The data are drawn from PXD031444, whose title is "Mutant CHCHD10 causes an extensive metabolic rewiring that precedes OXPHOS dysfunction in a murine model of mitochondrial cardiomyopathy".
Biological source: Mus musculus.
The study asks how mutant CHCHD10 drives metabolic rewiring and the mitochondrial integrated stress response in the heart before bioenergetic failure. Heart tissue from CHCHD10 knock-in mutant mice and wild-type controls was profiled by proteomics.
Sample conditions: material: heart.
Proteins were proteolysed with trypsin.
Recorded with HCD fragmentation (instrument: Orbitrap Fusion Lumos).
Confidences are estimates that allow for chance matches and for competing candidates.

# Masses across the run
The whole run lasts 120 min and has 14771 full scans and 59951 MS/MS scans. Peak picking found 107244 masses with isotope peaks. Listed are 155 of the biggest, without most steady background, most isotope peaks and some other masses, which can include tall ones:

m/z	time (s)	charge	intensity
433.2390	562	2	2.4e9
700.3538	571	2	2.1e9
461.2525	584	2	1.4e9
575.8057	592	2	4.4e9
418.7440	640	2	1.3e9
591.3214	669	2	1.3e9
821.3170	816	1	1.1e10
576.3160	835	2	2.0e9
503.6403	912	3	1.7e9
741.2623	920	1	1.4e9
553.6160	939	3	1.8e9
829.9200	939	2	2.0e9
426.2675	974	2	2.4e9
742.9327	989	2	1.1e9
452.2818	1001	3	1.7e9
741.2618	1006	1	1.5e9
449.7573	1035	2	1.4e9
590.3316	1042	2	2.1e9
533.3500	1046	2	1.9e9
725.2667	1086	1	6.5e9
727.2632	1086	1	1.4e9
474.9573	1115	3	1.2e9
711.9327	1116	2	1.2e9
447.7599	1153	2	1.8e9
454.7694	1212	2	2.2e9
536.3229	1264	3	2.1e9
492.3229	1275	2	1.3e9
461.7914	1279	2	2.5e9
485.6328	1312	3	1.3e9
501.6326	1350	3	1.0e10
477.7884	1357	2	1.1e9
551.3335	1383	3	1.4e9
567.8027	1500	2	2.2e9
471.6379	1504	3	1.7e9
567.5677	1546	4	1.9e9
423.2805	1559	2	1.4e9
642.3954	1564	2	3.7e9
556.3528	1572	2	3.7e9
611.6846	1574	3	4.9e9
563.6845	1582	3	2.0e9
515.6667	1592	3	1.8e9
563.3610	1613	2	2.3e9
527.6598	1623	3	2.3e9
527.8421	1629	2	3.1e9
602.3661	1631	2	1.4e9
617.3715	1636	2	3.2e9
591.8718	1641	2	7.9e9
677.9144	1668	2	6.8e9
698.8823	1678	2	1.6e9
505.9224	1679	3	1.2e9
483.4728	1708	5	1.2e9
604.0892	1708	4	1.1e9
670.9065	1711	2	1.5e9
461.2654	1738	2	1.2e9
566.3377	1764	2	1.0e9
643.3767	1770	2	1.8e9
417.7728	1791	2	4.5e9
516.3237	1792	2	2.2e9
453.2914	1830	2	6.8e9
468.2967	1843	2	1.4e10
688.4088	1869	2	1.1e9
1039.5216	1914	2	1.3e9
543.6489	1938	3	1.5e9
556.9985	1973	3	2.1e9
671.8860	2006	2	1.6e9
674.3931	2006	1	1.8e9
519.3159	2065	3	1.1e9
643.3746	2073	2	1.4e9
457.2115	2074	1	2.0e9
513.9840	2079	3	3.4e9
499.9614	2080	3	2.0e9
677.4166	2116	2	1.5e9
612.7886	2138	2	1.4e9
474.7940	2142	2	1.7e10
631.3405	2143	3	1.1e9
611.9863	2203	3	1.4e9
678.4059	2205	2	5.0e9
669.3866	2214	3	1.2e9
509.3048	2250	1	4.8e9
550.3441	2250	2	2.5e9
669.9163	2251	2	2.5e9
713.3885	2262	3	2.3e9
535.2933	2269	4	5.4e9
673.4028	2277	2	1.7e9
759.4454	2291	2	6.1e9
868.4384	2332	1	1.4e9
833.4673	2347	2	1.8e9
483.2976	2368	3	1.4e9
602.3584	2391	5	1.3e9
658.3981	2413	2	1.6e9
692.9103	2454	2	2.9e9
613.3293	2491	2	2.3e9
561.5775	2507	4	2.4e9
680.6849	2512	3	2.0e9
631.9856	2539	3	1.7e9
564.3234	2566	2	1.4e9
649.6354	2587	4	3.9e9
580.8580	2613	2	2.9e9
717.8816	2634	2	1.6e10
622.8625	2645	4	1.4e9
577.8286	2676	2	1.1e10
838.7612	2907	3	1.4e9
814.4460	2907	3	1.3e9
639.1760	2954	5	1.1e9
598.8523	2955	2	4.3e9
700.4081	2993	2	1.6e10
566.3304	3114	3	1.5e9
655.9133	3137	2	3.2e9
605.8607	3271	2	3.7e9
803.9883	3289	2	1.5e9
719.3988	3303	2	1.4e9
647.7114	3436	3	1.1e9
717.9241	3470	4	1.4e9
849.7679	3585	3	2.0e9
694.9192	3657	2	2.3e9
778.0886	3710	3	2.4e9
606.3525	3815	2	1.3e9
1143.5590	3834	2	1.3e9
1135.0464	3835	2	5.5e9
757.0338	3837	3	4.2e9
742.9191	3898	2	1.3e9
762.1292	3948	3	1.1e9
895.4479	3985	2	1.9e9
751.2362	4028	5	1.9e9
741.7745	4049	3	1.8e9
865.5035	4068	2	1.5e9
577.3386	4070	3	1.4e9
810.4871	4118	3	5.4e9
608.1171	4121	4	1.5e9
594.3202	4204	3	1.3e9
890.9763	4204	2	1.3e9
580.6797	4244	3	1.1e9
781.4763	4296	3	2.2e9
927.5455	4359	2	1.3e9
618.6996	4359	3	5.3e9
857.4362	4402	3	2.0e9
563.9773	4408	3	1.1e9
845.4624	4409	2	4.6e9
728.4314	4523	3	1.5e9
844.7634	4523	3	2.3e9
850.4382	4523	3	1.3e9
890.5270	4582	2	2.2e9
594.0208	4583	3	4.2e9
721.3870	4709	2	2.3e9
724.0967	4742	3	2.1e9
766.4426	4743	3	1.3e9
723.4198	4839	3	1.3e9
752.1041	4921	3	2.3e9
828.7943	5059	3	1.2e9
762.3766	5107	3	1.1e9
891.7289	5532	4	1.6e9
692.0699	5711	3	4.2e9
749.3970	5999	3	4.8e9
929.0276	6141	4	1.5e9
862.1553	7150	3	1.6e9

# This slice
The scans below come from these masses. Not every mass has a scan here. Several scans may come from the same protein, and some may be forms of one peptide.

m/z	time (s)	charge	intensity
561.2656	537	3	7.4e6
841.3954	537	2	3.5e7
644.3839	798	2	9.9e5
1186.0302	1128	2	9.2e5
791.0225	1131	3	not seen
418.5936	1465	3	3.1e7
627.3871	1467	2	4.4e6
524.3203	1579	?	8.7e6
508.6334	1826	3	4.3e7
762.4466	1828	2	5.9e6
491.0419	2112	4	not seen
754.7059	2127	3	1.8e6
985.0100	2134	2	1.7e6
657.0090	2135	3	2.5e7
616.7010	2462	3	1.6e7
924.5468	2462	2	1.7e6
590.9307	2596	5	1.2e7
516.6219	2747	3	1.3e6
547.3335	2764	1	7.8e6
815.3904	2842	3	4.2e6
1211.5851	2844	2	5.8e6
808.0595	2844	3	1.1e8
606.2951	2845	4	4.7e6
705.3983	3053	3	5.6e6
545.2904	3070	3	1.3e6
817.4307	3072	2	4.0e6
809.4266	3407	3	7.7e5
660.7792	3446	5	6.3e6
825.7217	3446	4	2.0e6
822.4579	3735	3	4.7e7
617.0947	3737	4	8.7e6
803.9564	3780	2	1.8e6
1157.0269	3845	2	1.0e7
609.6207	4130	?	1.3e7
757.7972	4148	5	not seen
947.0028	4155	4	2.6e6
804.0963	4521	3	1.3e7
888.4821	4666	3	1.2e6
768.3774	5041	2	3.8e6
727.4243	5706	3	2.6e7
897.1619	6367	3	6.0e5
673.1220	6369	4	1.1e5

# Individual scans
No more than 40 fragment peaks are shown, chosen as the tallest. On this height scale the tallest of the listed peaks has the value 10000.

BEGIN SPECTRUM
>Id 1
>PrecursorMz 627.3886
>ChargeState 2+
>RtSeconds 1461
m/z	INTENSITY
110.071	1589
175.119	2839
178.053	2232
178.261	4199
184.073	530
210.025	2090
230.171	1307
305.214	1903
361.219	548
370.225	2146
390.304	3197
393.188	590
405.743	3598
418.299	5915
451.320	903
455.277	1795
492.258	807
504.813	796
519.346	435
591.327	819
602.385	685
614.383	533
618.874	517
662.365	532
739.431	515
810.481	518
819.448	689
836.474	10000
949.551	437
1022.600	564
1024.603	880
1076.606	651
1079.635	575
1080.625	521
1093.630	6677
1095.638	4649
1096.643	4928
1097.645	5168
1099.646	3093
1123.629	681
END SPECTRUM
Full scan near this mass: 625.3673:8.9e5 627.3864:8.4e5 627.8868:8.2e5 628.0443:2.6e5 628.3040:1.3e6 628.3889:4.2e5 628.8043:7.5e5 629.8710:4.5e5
Interpreted peaks:
* 836.474 = y8
* 418.299 = b1
* 405.743 = b5++
* 390.304 = a1
* 175.119 = y1
* 370.225 = b4++
* 305.214 = tag ion
* 455.277 = b6++
* 110.071 = imm(H)
* 591.327 = internal PSHAVV
* 492.258 = internal PSHAV
* 504.813 = b7++
* 819.448 = y8-NH3
* 602.385 = b3
* 393.188 = internal PSHA
* 361.219 = b4-H2O++
* 810.481 = b5
* 618.874 = precursor-NH3++
Assignment: [TMTpro]-IPSHAVVAR, probability 99%

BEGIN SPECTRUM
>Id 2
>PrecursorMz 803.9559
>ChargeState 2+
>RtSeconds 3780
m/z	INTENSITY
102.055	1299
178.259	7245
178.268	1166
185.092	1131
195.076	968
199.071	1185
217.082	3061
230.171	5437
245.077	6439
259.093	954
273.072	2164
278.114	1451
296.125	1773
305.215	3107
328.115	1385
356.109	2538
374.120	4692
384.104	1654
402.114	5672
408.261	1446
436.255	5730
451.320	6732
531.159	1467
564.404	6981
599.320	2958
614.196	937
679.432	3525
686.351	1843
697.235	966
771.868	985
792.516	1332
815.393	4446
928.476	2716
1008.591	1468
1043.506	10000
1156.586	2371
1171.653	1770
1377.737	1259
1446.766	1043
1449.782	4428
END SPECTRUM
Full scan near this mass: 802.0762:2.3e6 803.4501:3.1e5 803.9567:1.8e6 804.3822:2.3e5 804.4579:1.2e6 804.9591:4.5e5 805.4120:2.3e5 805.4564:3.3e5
Interpreted peaks:
* 1043.506 = b6
* 564.404 = y2
* 451.320 = y1
* 436.255 = b1
* 815.393 = b4
* 679.432 = y3
* 305.215 = tag ion
* 217.082 = internal SE
* 599.320 = b2
* 928.476 = b5
* 1156.586 = b7
* 686.351 = b3
* 1171.653 = y7
* 1008.591 = y6
* 408.261 = a1
* 792.516 = y4
* 102.055 = imm(E)
* 199.071 = internal SE-H2O
Assignment: [TMTpro]-MYSEIDIK[TMTpro], probability 99%

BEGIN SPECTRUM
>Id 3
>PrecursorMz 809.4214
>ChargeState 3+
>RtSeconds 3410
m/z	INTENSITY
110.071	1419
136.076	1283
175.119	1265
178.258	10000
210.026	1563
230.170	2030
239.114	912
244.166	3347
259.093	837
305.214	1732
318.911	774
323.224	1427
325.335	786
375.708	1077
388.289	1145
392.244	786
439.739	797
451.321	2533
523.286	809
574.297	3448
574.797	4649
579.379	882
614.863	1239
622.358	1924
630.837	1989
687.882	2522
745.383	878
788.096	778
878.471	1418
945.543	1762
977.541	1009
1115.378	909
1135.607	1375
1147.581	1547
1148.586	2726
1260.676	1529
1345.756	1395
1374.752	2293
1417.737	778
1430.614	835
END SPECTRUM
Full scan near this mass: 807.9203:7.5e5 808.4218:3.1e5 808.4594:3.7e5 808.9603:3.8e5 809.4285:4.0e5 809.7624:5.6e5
Interpreted peaks:
* 451.321 = y1
* 622.358 = b3
* 945.543 = y5
* 305.214 = tag ion
* 110.071 = imm(H)
* 878.471 = b5
* 977.541 = b6
* 579.379 = y2
* 523.286 = b2
* 392.244 = b1
* 1417.737 = b10-CH4SO
* 788.096 = precursor-CH4SO+++
Assignment: [TMTpro]-SMVQQVEEM[Oxidation]VHTQQK[TMTpro], probability 90%

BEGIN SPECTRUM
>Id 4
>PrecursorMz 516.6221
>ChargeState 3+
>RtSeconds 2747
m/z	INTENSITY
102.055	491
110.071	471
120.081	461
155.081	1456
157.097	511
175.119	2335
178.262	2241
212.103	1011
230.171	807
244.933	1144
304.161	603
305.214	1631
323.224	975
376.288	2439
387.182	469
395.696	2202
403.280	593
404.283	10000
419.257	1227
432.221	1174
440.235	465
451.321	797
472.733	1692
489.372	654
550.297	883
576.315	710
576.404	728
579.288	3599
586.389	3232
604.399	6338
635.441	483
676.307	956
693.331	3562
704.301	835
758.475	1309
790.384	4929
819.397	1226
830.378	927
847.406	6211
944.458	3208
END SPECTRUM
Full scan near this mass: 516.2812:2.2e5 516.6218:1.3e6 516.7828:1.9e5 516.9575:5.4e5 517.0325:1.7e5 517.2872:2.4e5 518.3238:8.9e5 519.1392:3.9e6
Interpreted peaks:
* 404.283 = b1
* 604.399 = b3
* 847.406 = y7
* 790.384 = y6
* 579.288 = y4
* 693.331 = y5
* 586.389 = b3-H2O
* 944.458 = y8
* 376.288 = a1
* 175.119 = y1
* 395.696 = y6++
* 472.733 = y8++
* 305.214 = tag ion
* 155.081 = internal PG
* 758.475 = b5
* 432.221 = y3
* 212.103 = internal PN
* 676.307 = y5-NH3
* 830.378 = y7-NH3
* 576.404 = a3
* 489.372 = a2
* 304.161 = y2
* 102.055 = imm(E)
* 387.182 = y6-NH3++
* 120.081 = imm(F)
Assignment: [TMTpro]-VISPGPNFQER, probability 99%

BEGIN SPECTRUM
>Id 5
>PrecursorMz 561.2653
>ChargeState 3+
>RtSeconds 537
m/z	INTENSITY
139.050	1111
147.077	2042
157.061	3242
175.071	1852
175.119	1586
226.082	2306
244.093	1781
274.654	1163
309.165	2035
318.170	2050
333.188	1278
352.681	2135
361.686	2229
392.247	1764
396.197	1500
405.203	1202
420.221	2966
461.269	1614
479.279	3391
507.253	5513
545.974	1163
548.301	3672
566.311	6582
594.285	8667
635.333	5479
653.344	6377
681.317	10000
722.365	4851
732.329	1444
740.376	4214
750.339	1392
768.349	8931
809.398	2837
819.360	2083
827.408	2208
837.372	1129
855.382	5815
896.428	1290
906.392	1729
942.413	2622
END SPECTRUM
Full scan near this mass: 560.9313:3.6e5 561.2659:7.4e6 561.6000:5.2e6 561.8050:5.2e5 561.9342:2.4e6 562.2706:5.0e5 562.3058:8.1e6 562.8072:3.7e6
Interpreted peaks:
* 681.317 = y7
* 768.349 = y8
* 594.285 = y6
* 566.311 = b3
* 653.344 = b4
* 855.382 = y9
* 507.253 = y5
* 635.333 = b4-H2O
* 722.365 = b5-H2O
* 740.376 = b5
* 548.301 = b3-H2O
* 479.279 = b2
* 157.061 = internal SS-H2O
* 420.221 = y4
* 809.398 = b6-H2O
* 942.413 = y10
* 827.408 = b6
* 147.077 = internal SS-CO
* 175.071 = internal SS
* 392.247 = b1
* 461.269 = b2-H2O
* 175.119 = y1
* 750.339 = y8-H2O
* 896.428 = b7-H2O
* 333.188 = y3
* 837.372 = y9-H2O
Assignment: [TMTpro]-SSSSSSSSSSSSASR, probability 99%

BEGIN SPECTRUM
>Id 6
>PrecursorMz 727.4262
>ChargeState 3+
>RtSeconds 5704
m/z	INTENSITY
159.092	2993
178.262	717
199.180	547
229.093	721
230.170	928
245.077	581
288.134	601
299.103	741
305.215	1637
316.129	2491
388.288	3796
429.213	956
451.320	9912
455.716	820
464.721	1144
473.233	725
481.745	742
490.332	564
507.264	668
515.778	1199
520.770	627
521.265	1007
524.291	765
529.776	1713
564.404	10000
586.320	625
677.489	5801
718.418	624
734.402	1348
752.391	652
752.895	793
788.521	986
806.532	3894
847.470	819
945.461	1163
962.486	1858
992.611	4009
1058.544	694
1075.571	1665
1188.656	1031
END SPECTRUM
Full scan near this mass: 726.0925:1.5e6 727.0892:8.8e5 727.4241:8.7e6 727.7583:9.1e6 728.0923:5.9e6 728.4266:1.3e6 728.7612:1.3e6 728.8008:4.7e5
Interpreted peaks:
* 564.404 = y2
* 451.320 = y1
* 677.489 = y3
* 992.611 = y5
* 806.532 = y4
* 159.092 = imm(W)
* 316.129 = internal WE
* 962.486 = b6
* 529.776 = b7-NH3++
* 1075.571 = b7
* 305.215 = tag ion
* 734.402 = internal GK[TMTpro]ED
* 945.461 = b6-NH3
* 1188.656 = b8
* 788.521 = y4-H2O
* 429.213 = internal IWE
* 752.895 = b10++ 13C
* 481.745 = b6++
* 473.233 = b6-NH3++
* 229.093 = b2
* 1058.544 = b7-NH3
* 752.391 = b10++
* 586.320 = b8-NH3++
* 718.418 = b4
* 288.134 = internal WE-CO
* 245.077 = internal ED
* 490.332 = internal GK[TMTpro]
Assignment: NNGK[TMTpro]EDLIWEILK[TMTpro], probability 99%

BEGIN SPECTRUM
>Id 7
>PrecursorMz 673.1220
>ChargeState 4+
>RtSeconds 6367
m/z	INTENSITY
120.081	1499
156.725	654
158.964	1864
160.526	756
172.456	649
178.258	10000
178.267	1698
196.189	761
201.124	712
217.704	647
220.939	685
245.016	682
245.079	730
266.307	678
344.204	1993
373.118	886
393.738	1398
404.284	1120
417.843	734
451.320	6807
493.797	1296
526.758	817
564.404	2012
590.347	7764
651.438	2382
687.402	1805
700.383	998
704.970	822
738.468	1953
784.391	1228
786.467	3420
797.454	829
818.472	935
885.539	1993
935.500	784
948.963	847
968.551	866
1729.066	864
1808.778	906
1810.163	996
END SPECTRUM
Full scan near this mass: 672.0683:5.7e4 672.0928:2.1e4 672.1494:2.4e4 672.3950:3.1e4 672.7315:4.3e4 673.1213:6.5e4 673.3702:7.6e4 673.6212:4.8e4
Interpreted peaks:
* 590.347 = b3
* 451.320 = y1
* 786.467 = b5
* 651.438 = y3
* 564.404 = y2
* 885.539 = b6
* 738.468 = y4
* 687.402 = b4
* 120.081 = imm(F)
* 404.284 = b1
* 968.551 = y6
* 201.124 = internal VT
Assignment: [TMTpro]-VADPVVTFC[Carbamidomethyl]ETVVETSSLK[TMTpro], probability 99%

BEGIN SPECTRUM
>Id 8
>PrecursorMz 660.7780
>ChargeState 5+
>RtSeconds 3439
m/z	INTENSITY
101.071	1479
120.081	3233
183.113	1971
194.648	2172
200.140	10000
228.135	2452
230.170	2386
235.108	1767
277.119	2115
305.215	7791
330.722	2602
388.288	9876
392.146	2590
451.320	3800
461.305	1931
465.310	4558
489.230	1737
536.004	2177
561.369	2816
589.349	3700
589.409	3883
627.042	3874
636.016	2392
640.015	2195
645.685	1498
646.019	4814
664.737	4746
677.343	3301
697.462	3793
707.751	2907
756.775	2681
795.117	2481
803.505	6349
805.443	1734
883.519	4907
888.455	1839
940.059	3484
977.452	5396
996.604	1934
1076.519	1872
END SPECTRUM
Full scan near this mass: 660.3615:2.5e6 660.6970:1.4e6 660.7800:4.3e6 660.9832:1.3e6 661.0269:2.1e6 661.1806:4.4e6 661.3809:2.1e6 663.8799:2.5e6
Interpreted peaks:
* 200.140 = a2
* 305.215 = tag ion
* 803.505 = y9++
* 883.519 = y10++
* 664.737 = y12+++
* 465.310 = y7+++
* 589.409 = internal RK[TMTpro]
* 627.042 = y11+++
* 451.320 = y1
* 697.462 = y7++
* 589.349 = y10+++
* 940.059 = y11++
* 120.081 = imm(F)
* 707.751 = y13+++
* 561.369 = internal K[TMTpro]Q
* 756.775 = y14+++
* 330.722 = b3++
* 392.146 = internal EDF
* 795.117 = y15+++
* 228.135 = b2
* 536.004 = y9+++
* 277.119 = internal FE
* 996.604 = y12++
* 805.443 = internal K[TMTpro]QED
* 101.071 = imm(Q)
Assignment: NLK[TMTpro]QEDFELLC[Carbamidomethyl]PDGTRK[TMTpro]PVK[TMTpro], probability 99%

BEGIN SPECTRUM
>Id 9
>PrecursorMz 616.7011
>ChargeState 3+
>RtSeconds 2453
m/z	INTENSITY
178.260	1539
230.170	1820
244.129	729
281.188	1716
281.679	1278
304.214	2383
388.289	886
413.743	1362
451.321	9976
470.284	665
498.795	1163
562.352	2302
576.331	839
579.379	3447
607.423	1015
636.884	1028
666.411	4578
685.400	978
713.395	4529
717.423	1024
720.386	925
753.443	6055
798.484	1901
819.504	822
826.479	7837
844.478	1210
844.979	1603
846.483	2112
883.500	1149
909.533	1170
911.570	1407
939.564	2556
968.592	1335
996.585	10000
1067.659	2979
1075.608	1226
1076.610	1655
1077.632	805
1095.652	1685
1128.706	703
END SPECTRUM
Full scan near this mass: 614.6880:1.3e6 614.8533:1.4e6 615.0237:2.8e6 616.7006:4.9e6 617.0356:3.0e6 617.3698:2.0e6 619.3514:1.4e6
Interpreted peaks:
* 304.214 = y2++
* 636.884 = y9++
* 607.423 = y2
* 720.386 = b5
* 576.331 = b3
* 819.504 = y4
* 1128.706 = y7
Assignment: [TMTpro]-VGDGSPVLPDK[TMTpro]R, probability 90%

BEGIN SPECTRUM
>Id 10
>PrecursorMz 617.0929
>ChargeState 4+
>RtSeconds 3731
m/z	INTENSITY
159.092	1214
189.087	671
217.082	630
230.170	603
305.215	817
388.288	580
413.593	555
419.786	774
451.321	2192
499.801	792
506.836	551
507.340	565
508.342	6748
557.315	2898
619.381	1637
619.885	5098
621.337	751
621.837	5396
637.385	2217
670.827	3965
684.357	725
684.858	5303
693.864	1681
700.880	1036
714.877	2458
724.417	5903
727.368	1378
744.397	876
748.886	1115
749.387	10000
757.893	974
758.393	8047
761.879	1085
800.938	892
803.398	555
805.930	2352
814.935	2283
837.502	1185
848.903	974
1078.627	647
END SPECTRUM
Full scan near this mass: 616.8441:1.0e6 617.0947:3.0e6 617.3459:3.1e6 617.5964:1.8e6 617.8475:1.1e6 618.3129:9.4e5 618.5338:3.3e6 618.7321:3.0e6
Interpreted peaks:
* 749.387 = b7-H2O++
* 758.393 = b7++
* 508.342 = y2
* 724.417 = y4
* 621.837 = b5++
* 557.315 = b4++
* 714.877 = b6++
* 805.930 = b8-H2O++
* 814.935 = b8++
* 637.385 = y3
* 451.321 = y1
* 159.092 = imm(W)
* 837.502 = y5
* 305.215 = tag ion
* 499.801 = b3++
* 419.786 = b2++
* 189.087 = internal SE-CO
* 217.082 = internal SE
Assignment: [TMTpro]-TK[TMTpro]C[Carbamidomethyl]DEWSIISEGK[TMTpro], probability 99%

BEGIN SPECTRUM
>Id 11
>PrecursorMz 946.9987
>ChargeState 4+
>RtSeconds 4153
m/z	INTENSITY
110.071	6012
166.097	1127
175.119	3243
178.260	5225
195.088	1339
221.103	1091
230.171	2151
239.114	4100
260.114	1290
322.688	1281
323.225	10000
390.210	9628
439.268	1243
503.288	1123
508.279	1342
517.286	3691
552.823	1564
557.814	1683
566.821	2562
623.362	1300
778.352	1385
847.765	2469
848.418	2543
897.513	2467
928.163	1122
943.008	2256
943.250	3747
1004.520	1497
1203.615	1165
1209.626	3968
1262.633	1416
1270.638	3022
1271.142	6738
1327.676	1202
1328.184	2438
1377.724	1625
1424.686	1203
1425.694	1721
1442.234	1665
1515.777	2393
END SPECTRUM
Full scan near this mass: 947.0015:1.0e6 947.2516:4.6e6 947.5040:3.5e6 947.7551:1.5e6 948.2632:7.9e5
Interpreted peaks:
* 390.210 = y3
* 1271.142 = y18++ 13C
* 110.071 = imm(H)
* 517.286 = b6++
* 175.119 = y1
* 1270.638 = y18++
* 566.821 = b7++
* 848.418 = y13++
* 1425.694 = y11 13C
* 557.814 = b7-H2O++
* 1004.520 = y8
* 778.352 = y6
* 508.279 = b6-H2O++
* 623.362 = b8++
* 322.688 = b3++
* 1424.686 = y11
Assignment: [TMTpro]-HTTIFEVLPEK[TMTpro]ADRDQYELLC[Carbamidomethyl]LDNTR, probability 90%

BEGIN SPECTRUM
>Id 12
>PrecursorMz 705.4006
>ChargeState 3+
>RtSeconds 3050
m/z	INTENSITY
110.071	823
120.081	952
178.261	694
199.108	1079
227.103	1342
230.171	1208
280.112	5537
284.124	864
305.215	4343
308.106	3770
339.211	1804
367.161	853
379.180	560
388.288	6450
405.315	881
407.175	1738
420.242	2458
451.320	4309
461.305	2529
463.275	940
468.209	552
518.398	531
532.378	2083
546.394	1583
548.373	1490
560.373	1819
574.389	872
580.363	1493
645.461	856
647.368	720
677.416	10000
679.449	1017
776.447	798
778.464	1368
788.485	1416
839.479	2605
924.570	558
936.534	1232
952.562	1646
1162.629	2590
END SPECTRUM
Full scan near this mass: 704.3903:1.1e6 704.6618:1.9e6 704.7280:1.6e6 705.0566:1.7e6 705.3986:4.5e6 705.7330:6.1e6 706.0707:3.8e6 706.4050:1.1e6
Interpreted peaks:
* 677.416 = y3
* 280.112 = a2
* 305.215 = tag ion
* 451.320 = y1
* 308.106 = b2
* 839.479 = b4
* 1162.629 = y8
* 420.242 = b4++
* 532.378 = internal VK[TMTpro]
* 339.211 = y3++
* 407.175 = b3
* 952.562 = b5
* 546.394 = internal K[TMTpro]L
* 580.363 = y2
* 778.464 = y4
* 227.103 = internal PE
* 936.534 = y6
* 199.108 = internal TP
* 679.449 = internal FVK[TMTpro]
* 120.081 = imm(F)
* 284.124 = internal PEG
* 645.461 = internal VK[TMTpro]L
* 379.180 = a3
* 924.570 = a5
* 518.398 = internal K[TMTpro]L-CO
Assignment: C[Carbamidomethyl]FVK[TMTpro]LPEGTTPEK[TMTpro], probability 99%

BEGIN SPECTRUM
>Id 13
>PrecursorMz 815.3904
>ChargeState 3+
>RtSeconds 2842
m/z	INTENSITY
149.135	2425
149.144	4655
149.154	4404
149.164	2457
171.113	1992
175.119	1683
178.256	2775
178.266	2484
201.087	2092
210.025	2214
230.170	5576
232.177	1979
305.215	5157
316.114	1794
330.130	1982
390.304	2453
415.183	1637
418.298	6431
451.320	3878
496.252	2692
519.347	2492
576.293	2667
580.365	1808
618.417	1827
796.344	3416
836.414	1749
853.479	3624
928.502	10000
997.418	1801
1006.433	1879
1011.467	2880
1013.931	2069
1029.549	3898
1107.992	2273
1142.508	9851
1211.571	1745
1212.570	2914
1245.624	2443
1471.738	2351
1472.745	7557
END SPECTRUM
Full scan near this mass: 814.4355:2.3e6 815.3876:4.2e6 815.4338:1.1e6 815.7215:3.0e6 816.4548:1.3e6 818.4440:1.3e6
Interpreted peaks:
* 418.298 = b1
* 305.215 = tag ion
* 451.320 = y1
* 853.479 = y4
* 519.347 = a2
* 390.304 = a1
* 1013.931 = y14++
* 580.365 = y2
* 836.414 = b4
Assignment: [TMTpro]-IEC[Carbamidomethyl]ESAETTEDC[Carbamidomethyl]IEK[TMTpro] with a sodium ion in place of a proton (+21.982 Da) (unlocalised), probability 40%

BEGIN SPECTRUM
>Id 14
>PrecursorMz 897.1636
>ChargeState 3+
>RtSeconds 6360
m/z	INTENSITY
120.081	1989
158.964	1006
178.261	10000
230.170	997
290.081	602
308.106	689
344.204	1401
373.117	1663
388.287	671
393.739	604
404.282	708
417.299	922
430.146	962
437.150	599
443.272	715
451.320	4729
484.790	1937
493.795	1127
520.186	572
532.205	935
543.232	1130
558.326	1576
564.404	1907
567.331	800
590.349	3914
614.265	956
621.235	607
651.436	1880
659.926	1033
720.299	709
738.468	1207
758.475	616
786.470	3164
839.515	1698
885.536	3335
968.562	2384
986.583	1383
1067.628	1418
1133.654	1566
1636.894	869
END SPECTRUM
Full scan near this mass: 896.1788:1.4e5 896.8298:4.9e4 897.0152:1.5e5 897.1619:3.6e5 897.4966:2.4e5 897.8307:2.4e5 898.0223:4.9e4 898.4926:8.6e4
Same neutral mass as scan 7, in a different charge state and at about the same time. Shared peaks include that scan's b3, b5, b6, y1, y2, y3, y4 and y6.
Interpreted peaks:
* 451.320 = y1
* 590.349 = b3
* 885.536 = b6
* 786.470 = b5
* 968.562 = y6
* 120.081 = imm(F)
* 564.404 = y2
* 651.436 = y3
* 839.515 = y5
* 1133.654 = b8
* 1067.628 = y7
* 986.583 = b7
* 738.468 = y4
* 404.282 = b1
* 308.106 = internal FC[Carbamidomethyl]
* 758.475 = a5
* 290.081 = internal C[Carbamidomethyl]E
* 437.150 = internal FC[Carbamidomethyl]E
Assignment: [TMTpro]-VADPVVTFC[Carbamidomethyl]ETVVETSSLK[TMTpro], probability 99%

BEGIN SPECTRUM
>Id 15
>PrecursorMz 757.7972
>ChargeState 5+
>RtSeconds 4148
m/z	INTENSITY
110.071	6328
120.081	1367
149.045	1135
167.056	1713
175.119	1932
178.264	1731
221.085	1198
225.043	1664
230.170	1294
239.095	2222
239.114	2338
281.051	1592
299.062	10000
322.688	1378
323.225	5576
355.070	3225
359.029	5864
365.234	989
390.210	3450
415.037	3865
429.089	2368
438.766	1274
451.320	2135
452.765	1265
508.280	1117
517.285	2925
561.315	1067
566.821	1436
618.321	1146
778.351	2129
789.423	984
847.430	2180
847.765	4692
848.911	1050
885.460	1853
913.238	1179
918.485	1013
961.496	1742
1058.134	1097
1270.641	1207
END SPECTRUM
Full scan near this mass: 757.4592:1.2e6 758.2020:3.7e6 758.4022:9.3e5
Same neutral mass as scan 11, at another charge and at about the same time. Shared peaks include that scan's b3++, b6++, b7++, y1, y3, y6 and y18++.
Interpreted peaks:
* 110.071 = imm(H)
* 847.765 = y18+++ 13C
* 390.210 = y3
* 517.285 = b6++
* 847.430 = y18+++
* 778.351 = y6
* 175.119 = y1
* 566.821 = b7++
* 322.688 = b3++
* 120.081 = imm(F)
* 452.765 = b5++
* 1270.641 = y18++
* 618.321 = y5
* 508.280 = b6-H2O++
Assignment: [TMTpro]-HTTIFEVLPEK[TMTpro]ADRDQYELLC[Carbamidomethyl]LDNTR, probability 90%

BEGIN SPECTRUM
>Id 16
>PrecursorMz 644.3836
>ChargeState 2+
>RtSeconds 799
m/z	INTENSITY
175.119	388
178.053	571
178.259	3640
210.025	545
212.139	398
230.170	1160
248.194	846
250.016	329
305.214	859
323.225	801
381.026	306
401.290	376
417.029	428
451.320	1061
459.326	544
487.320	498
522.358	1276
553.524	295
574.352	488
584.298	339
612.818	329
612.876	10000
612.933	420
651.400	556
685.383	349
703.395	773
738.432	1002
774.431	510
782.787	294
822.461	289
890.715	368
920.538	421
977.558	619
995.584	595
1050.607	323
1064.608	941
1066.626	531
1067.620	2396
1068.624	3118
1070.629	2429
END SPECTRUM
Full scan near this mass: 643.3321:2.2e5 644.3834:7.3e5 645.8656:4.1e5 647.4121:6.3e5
Interpreted peaks: -
Assignment: no confident match

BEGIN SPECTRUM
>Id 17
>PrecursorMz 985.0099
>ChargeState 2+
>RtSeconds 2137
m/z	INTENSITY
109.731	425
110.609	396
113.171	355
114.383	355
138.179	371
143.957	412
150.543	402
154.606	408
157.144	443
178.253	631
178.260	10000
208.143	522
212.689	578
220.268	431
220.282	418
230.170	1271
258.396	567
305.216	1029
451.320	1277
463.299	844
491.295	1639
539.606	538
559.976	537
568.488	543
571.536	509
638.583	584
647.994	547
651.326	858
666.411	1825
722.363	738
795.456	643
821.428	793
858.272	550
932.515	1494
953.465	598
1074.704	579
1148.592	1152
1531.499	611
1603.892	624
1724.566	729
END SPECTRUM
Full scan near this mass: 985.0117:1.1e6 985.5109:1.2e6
Interpreted peaks:
* 666.411 = y3
* 491.295 = b1
* 932.515 = y5
* 451.320 = y1
* 1148.592 = y7
* 305.216 = tag ion
* 651.326 = b2
* 463.299 = a1
* 821.428 = b4
* 722.363 = b3
* 795.456 = y4
Assignment: [TMTpro]-WC[Carbamidomethyl]AVSEHENTK[TMTpro], probability 99%

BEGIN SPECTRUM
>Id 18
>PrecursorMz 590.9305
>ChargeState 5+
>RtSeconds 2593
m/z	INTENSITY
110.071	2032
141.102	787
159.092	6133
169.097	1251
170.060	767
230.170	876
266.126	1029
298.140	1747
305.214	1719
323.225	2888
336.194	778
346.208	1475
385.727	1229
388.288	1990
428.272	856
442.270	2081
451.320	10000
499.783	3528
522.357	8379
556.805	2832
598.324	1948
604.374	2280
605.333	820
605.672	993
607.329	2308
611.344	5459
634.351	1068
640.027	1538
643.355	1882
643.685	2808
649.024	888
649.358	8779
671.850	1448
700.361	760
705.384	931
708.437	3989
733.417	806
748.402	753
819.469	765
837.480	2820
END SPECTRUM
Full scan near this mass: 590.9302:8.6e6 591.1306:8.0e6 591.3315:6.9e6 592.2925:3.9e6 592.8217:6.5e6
Interpreted peaks:
* 451.320 = y1
* 649.358 = b12+++
* 522.357 = y2
* 159.092 = imm(W)
* 611.344 = b11+++
* 708.437 = y3
* 499.783 = b6++
* 556.805 = b7++
* 837.480 = y4
* 607.329 = b8++
* 604.374 = internal GK[TMTpro]N
* 442.270 = b1
* 110.071 = imm(H)
* 598.324 = b8-H2O++
* 298.140 = internal PAE
* 305.214 = tag ion
* 346.208 = y3-NH3++
* 671.850 = b9++
* 169.097 = internal PA
* 385.727 = b4++
* 705.384 = b14+++
* 733.417 = internal EGK[TMTpro]N
* 141.102 = internal PA-CO
* 336.194 = b3++
* 819.469 = y4-H2O
* 700.361 = b10++
* 748.402 = b15+++
Assignment: [TMTpro]-HQTVLDNTEGK[TMTpro]NPAEWAK[TMTpro], probability 99%

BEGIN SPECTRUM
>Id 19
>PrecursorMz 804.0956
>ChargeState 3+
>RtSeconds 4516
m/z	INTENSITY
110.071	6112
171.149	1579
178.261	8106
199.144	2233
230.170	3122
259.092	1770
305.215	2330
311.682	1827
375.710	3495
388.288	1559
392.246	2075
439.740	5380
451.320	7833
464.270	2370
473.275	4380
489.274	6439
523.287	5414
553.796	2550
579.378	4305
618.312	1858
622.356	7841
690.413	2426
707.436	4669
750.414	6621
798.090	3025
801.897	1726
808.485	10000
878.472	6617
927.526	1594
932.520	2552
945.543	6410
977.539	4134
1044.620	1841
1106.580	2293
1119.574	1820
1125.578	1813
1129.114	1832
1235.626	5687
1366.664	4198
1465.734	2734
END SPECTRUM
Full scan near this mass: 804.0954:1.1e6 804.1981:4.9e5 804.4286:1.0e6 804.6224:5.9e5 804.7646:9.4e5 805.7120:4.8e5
Relative to scan 3, this peptide measures about 15.98 Da lighter. Recurring here: that scan's b1, b2, b3, b5, b6, y1, y2 and y5.
Interpreted peaks:
* 808.485 = y4
* 622.356 = b3
* 451.320 = y1
* 750.414 = b4
* 878.472 = b5
* 945.543 = y5
* 110.071 = imm(H)
* 1235.626 = b8
* 523.287 = b2
* 707.436 = y3
* 473.275 = y5++
* 579.378 = y2
* 1366.664 = b9
* 977.539 = b6
* 798.090 = precursor-H2O+++
* 1465.734 = b10
* 690.413 = y3-NH3
* 464.270 = y5-H2O++
* 305.215 = tag ion
* 1106.580 = b7
* 392.246 = b1
* 1044.620 = y6
* 259.092 = internal EE
* 801.897 = b11++
* 927.526 = y5-H2O
Assignment: [TMTpro]-SMVQQVEEMVHTQQK[TMTpro], probability 99%

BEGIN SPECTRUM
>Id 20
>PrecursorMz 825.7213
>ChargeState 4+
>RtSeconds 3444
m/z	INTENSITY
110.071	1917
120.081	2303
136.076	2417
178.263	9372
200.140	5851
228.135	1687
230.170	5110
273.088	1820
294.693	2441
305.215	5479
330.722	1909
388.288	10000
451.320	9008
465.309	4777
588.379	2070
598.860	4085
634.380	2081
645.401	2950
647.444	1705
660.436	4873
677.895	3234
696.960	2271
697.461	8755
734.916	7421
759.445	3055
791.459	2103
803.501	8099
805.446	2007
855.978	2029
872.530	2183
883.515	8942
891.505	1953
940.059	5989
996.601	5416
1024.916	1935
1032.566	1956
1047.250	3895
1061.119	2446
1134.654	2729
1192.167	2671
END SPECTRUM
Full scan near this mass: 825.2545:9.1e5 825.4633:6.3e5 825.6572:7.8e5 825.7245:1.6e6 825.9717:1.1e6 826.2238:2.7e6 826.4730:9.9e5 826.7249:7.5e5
Same neutral mass as scan 8, at another charge and at about the same time. Recurring here: scan 8's b3++, y1, y7++, y7+++, y9++, y10++, y11++ and y12++.
Interpreted peaks:
* 451.320 = y1
* 883.515 = y10++
* 697.461 = y7++
* 803.501 = y9++
* 940.059 = y11++
* 200.140 = a2
* 305.215 = tag ion
* 996.601 = y12++
* 660.436 = b3
* 465.309 = y7+++
* 1134.654 = y14++
* 1192.167 = y15++
* 1061.119 = y13++
* 120.081 = imm(F)
* 1032.566 = b6
* 1024.916 = y18+++
* 330.722 = b3++
* 647.444 = y3
* 228.135 = b2
Assignment: NLK[TMTpro]QEDFELLC[Carbamidomethyl]PDGTRK[TMTpro]PVK[TMTpro], probability 99%

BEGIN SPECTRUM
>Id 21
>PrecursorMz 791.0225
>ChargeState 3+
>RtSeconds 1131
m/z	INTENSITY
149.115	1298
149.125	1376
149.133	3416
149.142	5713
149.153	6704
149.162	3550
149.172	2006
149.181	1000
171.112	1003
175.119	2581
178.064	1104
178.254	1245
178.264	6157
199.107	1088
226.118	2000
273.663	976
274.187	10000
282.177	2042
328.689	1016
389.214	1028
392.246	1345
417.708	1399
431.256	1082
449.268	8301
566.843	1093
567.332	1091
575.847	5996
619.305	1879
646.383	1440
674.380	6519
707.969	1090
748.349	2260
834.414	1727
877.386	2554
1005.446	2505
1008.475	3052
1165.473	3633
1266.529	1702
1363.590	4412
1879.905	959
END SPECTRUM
Interpreted peaks:
* 274.187 = y2
* 449.268 = b2
* 674.380 = b4
* 1363.590 = y11
* 1165.473 = y9
* 1008.475 = b7
* 175.119 = y1
* 877.386 = y7
* 1005.446 = y8
* 748.349 = y6
* 226.118 = internal PQ
* 619.305 = y5
* 834.414 = b5
* 1266.529 = y10
* 646.383 = a4
* 392.246 = b1
* 199.107 = internal PT
* 431.256 = b2-H2O
* 389.214 = y3
* 171.112 = internal PT-CO
Assignment: [TMTpro]-SGPQC[Carbamidomethyl]SSPTC[Carbamidomethyl]QEETEDVR, probability 99%

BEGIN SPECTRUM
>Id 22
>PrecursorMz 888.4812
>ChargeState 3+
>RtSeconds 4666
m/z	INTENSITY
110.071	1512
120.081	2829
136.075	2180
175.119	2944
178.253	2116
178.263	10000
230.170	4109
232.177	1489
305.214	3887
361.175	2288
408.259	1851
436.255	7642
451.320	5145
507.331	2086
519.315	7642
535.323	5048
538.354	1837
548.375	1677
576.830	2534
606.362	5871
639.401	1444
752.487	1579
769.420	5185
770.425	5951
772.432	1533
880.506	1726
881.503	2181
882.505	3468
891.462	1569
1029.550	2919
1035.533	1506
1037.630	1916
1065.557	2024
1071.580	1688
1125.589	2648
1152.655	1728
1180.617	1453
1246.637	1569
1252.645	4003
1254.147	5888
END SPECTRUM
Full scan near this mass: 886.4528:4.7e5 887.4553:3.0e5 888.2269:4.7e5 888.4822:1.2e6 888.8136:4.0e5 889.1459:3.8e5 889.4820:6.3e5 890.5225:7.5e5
Interpreted peaks:
* 436.255 = b1
* 519.315 = y6++
* 606.362 = b3
* 769.420 = b4
* 451.320 = y1
* 535.323 = b2
* 305.214 = tag ion
* 882.505 = b5
* 1029.550 = y15++
* 1125.589 = b7
* 576.830 = y7++
* 136.075 = imm(Y)
* 507.331 = a2
* 1037.630 = y6
* 408.259 = a1
* 538.354 = y2
* 1152.655 = y7
* 752.487 = y4
* 891.462 = y13++
* 639.401 = y3
Assignment: [TMTpro]-MVAYLQDSALDDERLTSK[TMTpro], probability 99%

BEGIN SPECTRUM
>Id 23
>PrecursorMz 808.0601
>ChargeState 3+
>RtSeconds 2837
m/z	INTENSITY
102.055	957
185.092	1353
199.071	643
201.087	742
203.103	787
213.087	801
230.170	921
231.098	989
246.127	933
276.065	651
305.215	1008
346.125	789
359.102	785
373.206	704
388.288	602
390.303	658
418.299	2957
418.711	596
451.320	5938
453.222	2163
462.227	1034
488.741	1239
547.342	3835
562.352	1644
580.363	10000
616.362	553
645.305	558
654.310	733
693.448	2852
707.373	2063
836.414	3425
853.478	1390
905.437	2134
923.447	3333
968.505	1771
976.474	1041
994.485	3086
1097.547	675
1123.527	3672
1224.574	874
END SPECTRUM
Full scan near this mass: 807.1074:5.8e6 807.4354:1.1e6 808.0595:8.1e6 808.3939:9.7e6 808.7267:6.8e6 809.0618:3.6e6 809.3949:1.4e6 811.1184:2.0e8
Interpreted peaks:
* 580.363 = y2
* 451.320 = y1
* 547.342 = b2
* 1123.527 = b7
* 836.414 = b4
* 923.447 = b5
* 994.485 = b6
* 418.299 = b1
* 693.448 = y3
* 905.437 = b5-H2O
* 707.373 = b3
* 968.505 = y5
* 562.352 = y2-H2O
* 853.478 = y4
* 185.092 = internal TT-H2O
* 976.474 = b6-H2O
* 305.215 = tag ion
* 231.098 = internal ET
* 102.055 = imm(E)
* 1224.574 = b8
* 213.087 = internal ET-H2O
* 346.125 = internal TED
* 203.103 = internal TT
* 201.087 = internal AE
* 1097.547 = y6
* 390.303 = a1
* 276.065 = internal DC[Carbamidomethyl]
Assignment: [TMTpro]-IEC[Carbamidomethyl]ESAETTEDC[Carbamidomethyl]IEK[TMTpro], probability 99%

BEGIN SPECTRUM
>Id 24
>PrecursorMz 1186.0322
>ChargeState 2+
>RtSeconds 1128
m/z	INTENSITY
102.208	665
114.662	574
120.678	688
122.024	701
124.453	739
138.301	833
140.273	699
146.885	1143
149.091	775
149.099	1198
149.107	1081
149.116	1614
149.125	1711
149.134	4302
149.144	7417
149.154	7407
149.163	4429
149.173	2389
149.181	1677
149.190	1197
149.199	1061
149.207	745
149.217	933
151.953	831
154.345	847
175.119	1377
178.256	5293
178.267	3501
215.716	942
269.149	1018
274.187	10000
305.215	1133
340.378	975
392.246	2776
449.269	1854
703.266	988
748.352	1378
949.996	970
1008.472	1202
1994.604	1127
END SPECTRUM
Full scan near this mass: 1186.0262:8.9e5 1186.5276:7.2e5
The same neutral mass as scan 21, in a different charge state and at about the same time. Recurring here: that scan's b1, b2, b7, y1, y2 and y6.
Interpreted peaks:
* 274.187 = y2
* 392.246 = b1
* 449.269 = b2
* 748.352 = y6
* 175.119 = y1
* 1008.472 = b7
* 305.215 = tag ion
Assignment: [TMTpro]-SGPQC[Carbamidomethyl]SSPTC[Carbamidomethyl]QEETEDVR, probability 90%

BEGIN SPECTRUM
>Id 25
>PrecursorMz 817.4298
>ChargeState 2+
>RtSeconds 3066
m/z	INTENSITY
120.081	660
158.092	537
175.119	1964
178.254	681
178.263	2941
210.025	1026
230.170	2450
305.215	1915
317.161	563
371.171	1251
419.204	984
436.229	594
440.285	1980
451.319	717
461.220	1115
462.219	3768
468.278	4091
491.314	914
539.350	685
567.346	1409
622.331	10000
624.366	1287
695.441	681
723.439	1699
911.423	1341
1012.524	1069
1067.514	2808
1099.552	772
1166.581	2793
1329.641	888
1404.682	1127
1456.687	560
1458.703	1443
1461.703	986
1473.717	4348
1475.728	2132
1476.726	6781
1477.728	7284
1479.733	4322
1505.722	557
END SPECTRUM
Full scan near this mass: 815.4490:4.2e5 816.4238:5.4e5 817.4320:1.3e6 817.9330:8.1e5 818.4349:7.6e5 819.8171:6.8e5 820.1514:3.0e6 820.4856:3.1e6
Interpreted peaks:
* 622.331 = y6
* 468.278 = b1
* 1067.514 = y11
* 1166.581 = y12
* 440.285 = a1
* 175.119 = y1
* 305.215 = tag ion
* 723.439 = b4
* 567.346 = b2
* 911.423 = y9
* 624.366 = b3
* 1012.524 = b7
* 419.204 = y4-NH3
* 1099.552 = b8
* 539.350 = a2
* 695.441 = a4
* 120.081 = imm(F)
* 436.229 = y4
* 158.092 = y1-NH3
Assignment: [TMTpro]-YVGVSSDSVGGFR, probability 99%

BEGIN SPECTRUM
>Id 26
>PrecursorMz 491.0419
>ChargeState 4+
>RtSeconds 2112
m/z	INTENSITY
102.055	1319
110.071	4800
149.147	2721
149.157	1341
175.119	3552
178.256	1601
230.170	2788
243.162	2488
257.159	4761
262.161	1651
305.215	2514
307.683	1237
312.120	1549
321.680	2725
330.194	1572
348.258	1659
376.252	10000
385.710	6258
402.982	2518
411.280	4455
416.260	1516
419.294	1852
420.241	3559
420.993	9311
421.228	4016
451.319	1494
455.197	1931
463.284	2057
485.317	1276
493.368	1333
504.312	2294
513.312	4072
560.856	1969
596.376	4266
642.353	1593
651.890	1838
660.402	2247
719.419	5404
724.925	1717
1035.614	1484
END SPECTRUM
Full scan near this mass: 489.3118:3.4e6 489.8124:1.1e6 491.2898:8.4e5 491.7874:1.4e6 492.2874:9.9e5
Interpreted peaks:
* 376.252 = b1
* 385.710 = b4++
* 110.071 = imm(H)
* 257.159 = b2++
* 411.280 = y4++
* 596.376 = y8++
* 513.312 = b2
* 421.228 = b5++
* 175.119 = y1
* 321.680 = b3++
* 305.215 = tag ion
* 504.312 = y6++
* 660.402 = y9++
* 560.856 = y7++
* 651.890 = y9-NH3++
* 724.925 = y10++
* 348.258 = a1
* 642.353 = b3
* 102.055 = imm(E)
* 485.317 = a2
Assignment: [TMTpro]-AHEQALADLTK[TMTpro]R, probability 99%

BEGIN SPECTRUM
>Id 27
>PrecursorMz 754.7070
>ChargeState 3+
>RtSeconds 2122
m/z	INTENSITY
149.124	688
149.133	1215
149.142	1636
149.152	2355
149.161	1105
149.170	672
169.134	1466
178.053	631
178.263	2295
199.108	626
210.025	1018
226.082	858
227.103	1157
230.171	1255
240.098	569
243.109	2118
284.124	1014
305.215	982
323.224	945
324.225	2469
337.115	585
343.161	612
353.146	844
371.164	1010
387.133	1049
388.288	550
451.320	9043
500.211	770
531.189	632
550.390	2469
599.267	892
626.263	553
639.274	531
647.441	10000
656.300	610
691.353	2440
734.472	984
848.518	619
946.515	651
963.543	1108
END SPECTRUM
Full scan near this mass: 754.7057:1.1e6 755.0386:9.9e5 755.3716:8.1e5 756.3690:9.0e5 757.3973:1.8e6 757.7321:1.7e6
Interpreted peaks:
* 647.441 = y3
* 451.320 = y1
* 324.225 = y3++
* 550.390 = y2
* 243.109 = b2
* 227.103 = internal PE
* 963.543 = y6
* 387.133 = internal C[Carbamidomethyl]PE
* 284.124 = internal PEG
* 371.164 = b3
* 734.472 = y4
* 305.215 = tag ion
* 599.267 = internal PEGSID
* 226.082 = b2-NH3
* 500.211 = b4
* 946.515 = y6-NH3
* 199.108 = internal PE-CO
* 848.518 = y5
* 343.161 = internal IDN
* 656.300 = b6
* 639.274 = b6-NH3
Assignment: NQQEGVC[Carbamidomethyl]PEGSIDNSPVK[TMTpro], probability 99%

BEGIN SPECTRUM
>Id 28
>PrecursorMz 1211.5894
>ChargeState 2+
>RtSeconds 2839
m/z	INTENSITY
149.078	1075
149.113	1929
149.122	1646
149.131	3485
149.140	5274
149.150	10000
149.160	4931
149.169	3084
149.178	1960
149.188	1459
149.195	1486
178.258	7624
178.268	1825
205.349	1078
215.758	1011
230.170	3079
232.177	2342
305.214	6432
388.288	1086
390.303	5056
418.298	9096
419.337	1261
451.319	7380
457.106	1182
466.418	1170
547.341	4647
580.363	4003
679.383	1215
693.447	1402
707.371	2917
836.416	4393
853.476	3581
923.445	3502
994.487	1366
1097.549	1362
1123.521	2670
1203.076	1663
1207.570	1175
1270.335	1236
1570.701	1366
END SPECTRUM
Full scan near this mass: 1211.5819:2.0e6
Same neutral mass as scan 23, in a different charge state and at about the same time. The peaks in common include that scan's b5, b6, b7, y1, y2, y3, y4 and y6.
Interpreted peaks:
* 418.298 = b1
* 451.319 = y1
* 305.214 = tag ion
* 390.303 = a1
* 547.341 = b2
* 836.416 = b4
* 580.363 = y2
* 853.476 = y4
* 923.445 = b5
* 707.371 = b3
* 1123.521 = b7
* 1203.076 = precursor-NH3++
* 693.447 = y3
* 994.487 = b6
* 1097.549 = y6
* 679.383 = a3
Assignment: [TMTpro]-IEC[Carbamidomethyl]ESAETTEDC[Carbamidomethyl]IEK[TMTpro], probability 99%

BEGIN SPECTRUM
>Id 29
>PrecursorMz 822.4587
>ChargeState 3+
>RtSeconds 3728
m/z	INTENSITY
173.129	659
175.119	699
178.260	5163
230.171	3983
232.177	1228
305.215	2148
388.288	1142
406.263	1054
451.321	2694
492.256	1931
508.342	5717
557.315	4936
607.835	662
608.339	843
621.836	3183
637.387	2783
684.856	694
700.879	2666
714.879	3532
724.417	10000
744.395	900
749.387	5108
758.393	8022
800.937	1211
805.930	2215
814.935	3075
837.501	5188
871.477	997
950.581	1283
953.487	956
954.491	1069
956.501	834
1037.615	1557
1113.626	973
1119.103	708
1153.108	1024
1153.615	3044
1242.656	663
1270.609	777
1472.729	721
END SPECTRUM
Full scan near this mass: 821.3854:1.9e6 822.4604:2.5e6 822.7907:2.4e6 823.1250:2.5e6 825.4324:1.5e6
The same neutral mass as scan 10, at another charge and at about the same time. Recurring here: that scan's b6++, b7++, b8++, y1, y2, y3, y4 and y5.
Interpreted peaks:
* 724.417 = y4
* 758.393 = b7++
* 508.342 = y2
* 837.501 = y5
* 749.387 = b7-H2O++
* 557.315 = b4++
* 714.879 = b6++
* 621.836 = b5++
* 814.935 = b8++
* 637.387 = y3
* 451.321 = y1
* 805.930 = b8-H2O++
* 305.215 = tag ion
* 1037.615 = y7
* 950.581 = y6
* 406.263 = b1
* 871.477 = b9++
* 1113.626 = b4
* 1242.656 = b5
Assignment: [TMTpro]-TK[TMTpro]C[Carbamidomethyl]DEWSIISEGK[TMTpro], probability 99%

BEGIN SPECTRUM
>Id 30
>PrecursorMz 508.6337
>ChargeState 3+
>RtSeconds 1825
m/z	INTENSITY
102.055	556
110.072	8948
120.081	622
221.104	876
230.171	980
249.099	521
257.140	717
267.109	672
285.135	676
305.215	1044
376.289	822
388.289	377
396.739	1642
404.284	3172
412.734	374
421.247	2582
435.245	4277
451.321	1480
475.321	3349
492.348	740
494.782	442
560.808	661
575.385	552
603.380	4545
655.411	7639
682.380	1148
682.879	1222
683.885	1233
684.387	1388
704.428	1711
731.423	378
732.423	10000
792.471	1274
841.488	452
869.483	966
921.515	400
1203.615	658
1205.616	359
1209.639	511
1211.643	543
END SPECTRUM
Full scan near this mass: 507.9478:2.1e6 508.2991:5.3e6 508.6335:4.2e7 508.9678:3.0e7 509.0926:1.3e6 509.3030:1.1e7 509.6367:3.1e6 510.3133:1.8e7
Interpreted peaks:
* 732.423 = b4
* 110.072 = imm(H)
* 655.411 = y3
* 603.380 = b3
* 435.245 = b5++
* 475.321 = b2
* 404.284 = b1
* 704.428 = a4
* 396.739 = y4++
* 451.321 = y1
* 792.471 = y4
* 305.215 = tag ion
* 869.483 = b5
* 376.289 = a1
* 257.140 = internal HF-CO
* 285.135 = internal HF
* 267.109 = internal EH
* 560.808 = y7++
* 120.081 = imm(F)
* 102.055 = imm(E)
* 575.385 = a3
* 249.099 = internal EH-H2O
* 841.488 = a5
* 921.515 = y5
Assignment: [TMTpro]-VAQEHFGK[TMTpro], probability 99%

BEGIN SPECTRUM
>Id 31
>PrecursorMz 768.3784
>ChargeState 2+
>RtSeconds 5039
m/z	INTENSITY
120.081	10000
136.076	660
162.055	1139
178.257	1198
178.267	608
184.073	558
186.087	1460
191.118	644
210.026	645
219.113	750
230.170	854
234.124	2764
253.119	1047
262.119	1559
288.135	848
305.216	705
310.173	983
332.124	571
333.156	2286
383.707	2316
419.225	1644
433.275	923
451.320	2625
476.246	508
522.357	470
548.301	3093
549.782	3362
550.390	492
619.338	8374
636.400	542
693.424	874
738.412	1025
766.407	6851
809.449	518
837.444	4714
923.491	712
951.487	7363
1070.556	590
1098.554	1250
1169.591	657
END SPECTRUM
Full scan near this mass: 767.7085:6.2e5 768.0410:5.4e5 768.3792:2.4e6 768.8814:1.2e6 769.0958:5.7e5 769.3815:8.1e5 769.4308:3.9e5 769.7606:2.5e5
Interpreted peaks:
* 120.081 = imm(F)
* 619.338 = b3
* 951.487 = b6
* 766.407 = b4
* 837.444 = b5
* 548.301 = b2
* 234.124 = internal NF-CO
* 333.156 = internal FAN
* 262.119 = internal NF
* 186.087 = internal AN
* 1098.554 = b7
* 253.119 = y2
* 738.412 = a4
* 433.275 = b1
* 219.113 = internal AF
* 923.491 = a6
* 305.216 = tag ion
* 1169.591 = b8
* 191.118 = internal AF-CO
* 1070.556 = a7
* 809.449 = a5
Assignment: [TMTpro]-QDAFANFANFS, probability 99%

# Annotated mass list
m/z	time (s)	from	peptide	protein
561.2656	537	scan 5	[TMTpro]-SSSSSSSSSSSSASR	Hspb7
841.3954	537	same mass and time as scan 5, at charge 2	[TMTpro]-SSSSSSSSSSSSASR	Hspb7
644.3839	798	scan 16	unknown	-
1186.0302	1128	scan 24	[TMTpro]-SGPQC[Carbamidomethyl]SSPTC[Carbamidomethyl]QEETEDVR	Palmd
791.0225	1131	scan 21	[TMTpro]-SGPQC[Carbamidomethyl]SSPTC[Carbamidomethyl]QEETEDVR	Palmd
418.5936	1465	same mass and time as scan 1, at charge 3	[TMTpro]-IPSHAVVAR	Tf
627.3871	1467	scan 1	[TMTpro]-IPSHAVVAR	Tf
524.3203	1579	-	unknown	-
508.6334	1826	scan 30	[TMTpro]-VAQEHFGK[TMTpro]	Tf (or a close relative)
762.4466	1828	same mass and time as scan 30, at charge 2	[TMTpro]-VAQEHFGK[TMTpro]	Tf (or a close relative)
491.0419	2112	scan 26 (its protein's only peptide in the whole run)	[TMTpro]-AHEQALADLTK[TMTpro]R	Skic2 (rests on one peptide)
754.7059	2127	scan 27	NQQEGVC[Carbamidomethyl]PEGSIDNSPVK[TMTpro]	Tf
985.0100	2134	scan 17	[TMTpro]-WC[Carbamidomethyl]AVSEHENTK[TMTpro]	Tf
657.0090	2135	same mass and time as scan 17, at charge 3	[TMTpro]-WC[Carbamidomethyl]AVSEHENTK[TMTpro]	Tf
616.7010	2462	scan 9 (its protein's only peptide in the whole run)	[TMTpro]-VGDGSPVLPDK[TMTpro]R	Arl6ip6 (rests on one peptide)
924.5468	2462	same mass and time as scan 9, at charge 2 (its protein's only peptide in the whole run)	[TMTpro]-VGDGSPVLPDK[TMTpro]R	Arl6ip6 (rests on one peptide)
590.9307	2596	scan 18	[TMTpro]-HQTVLDNTEGK[TMTpro]NPAEWAK[TMTpro]	Tf
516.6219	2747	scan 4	[TMTpro]-VISPGPNFQER	Palmd
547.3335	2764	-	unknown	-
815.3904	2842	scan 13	[TMTpro]-IEC[Carbamidomethyl]ESAETTEDC[Carbamidomethyl]IEK[TMTpro], carrying a sodium ion in place of a proton (+21.982 Da) at an undetermined site (only a guess)	Tf, if the peptide is right
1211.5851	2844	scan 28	[TMTpro]-IEC[Carbamidomethyl]ESAETTEDC[Carbamidomethyl]IEK[TMTpro]	Tf
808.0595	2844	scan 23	[TMTpro]-IEC[Carbamidomethyl]ESAETTEDC[Carbamidomethyl]IEK[TMTpro]	Tf
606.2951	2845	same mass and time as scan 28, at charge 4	[TMTpro]-IEC[Carbamidomethyl]ESAETTEDC[Carbamidomethyl]IEK[TMTpro]	Tf
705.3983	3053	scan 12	C[Carbamidomethyl]FVK[TMTpro]LPEGTTPEK[TMTpro]	Tf
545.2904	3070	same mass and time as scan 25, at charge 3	[TMTpro]-YVGVSSDSVGGFR	Clint1
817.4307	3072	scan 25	[TMTpro]-YVGVSSDSVGGFR	Clint1
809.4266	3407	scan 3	[TMTpro]-SMVQQVEEM[Oxidation]VHTQQK[TMTpro]	Palmd
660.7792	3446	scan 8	NLK[TMTpro]QEDFELLC[Carbamidomethyl]PDGTRK[TMTpro]PVK[TMTpro]	Tf
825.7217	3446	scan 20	NLK[TMTpro]QEDFELLC[Carbamidomethyl]PDGTRK[TMTpro]PVK[TMTpro]	Tf
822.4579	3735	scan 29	[TMTpro]-TK[TMTpro]C[Carbamidomethyl]DEWSIISEGK[TMTpro]	Tf
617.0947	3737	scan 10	[TMTpro]-TK[TMTpro]C[Carbamidomethyl]DEWSIISEGK[TMTpro]	Tf
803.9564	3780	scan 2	[TMTpro]-MYSEIDIK[TMTpro]	Eftud2
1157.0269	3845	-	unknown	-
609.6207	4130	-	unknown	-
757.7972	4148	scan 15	[TMTpro]-HTTIFEVLPEK[TMTpro]ADRDQYELLC[Carbamidomethyl]LDNTR	Tf
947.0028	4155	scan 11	[TMTpro]-HTTIFEVLPEK[TMTpro]ADRDQYELLC[Carbamidomethyl]LDNTR	Tf
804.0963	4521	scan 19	[TMTpro]-SMVQQVEEMVHTQQK[TMTpro]	Palmd
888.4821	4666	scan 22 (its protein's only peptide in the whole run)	[TMTpro]-MVAYLQDSALDDERLTSK[TMTpro]	Gigyf2 (rests on one peptide)
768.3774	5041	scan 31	[TMTpro]-QDAFANFANFS	Clint1
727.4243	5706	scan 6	NNGK[TMTpro]EDLIWEILK[TMTpro]	Tf
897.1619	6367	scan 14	[TMTpro]-VADPVVTFC[Carbamidomethyl]ETVVETSSLK[TMTpro]	Eftud2
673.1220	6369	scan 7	[TMTpro]-VADPVVTFC[Carbamidomethyl]ETVVETSSLK[TMTpro]	Eftud2

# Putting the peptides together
- Scans 1, 6, 8, 10, 11, 12, 15, 17, 18, 20, 23, 27, 28, 29 and 30: 11 peptides of Serotransferrin (Tf, Q921I1). These scans cover residues 27-37, 226-251, 265-273, 275-295, 344-361, 371-398, 555-592 and 655-667 of its 697 residues. 1 of the peptides could also come from a close relative. Scan 13 may belong here too.
- Scans 2, 7 and 14: 2 peptides of 116 kDa U5 small nuclear ribonucleoprotein component (Eftud2, O08810). These scans cover residues 646-672 of its 971 residues.
- Scans 3, 4, 19, 21 and 24: 3 peptides of Palmdelphin (Palmd, Q9JHU2). These scans cover residues 276-286, 331-345 and 379-396 of its 551 residues.
- Scans 25 and 31: 2 peptides of Clathrin interactor 1 (Clint1, Q5SUH6). These scans cover residues 159-171 and 630-640 of its 641 residues.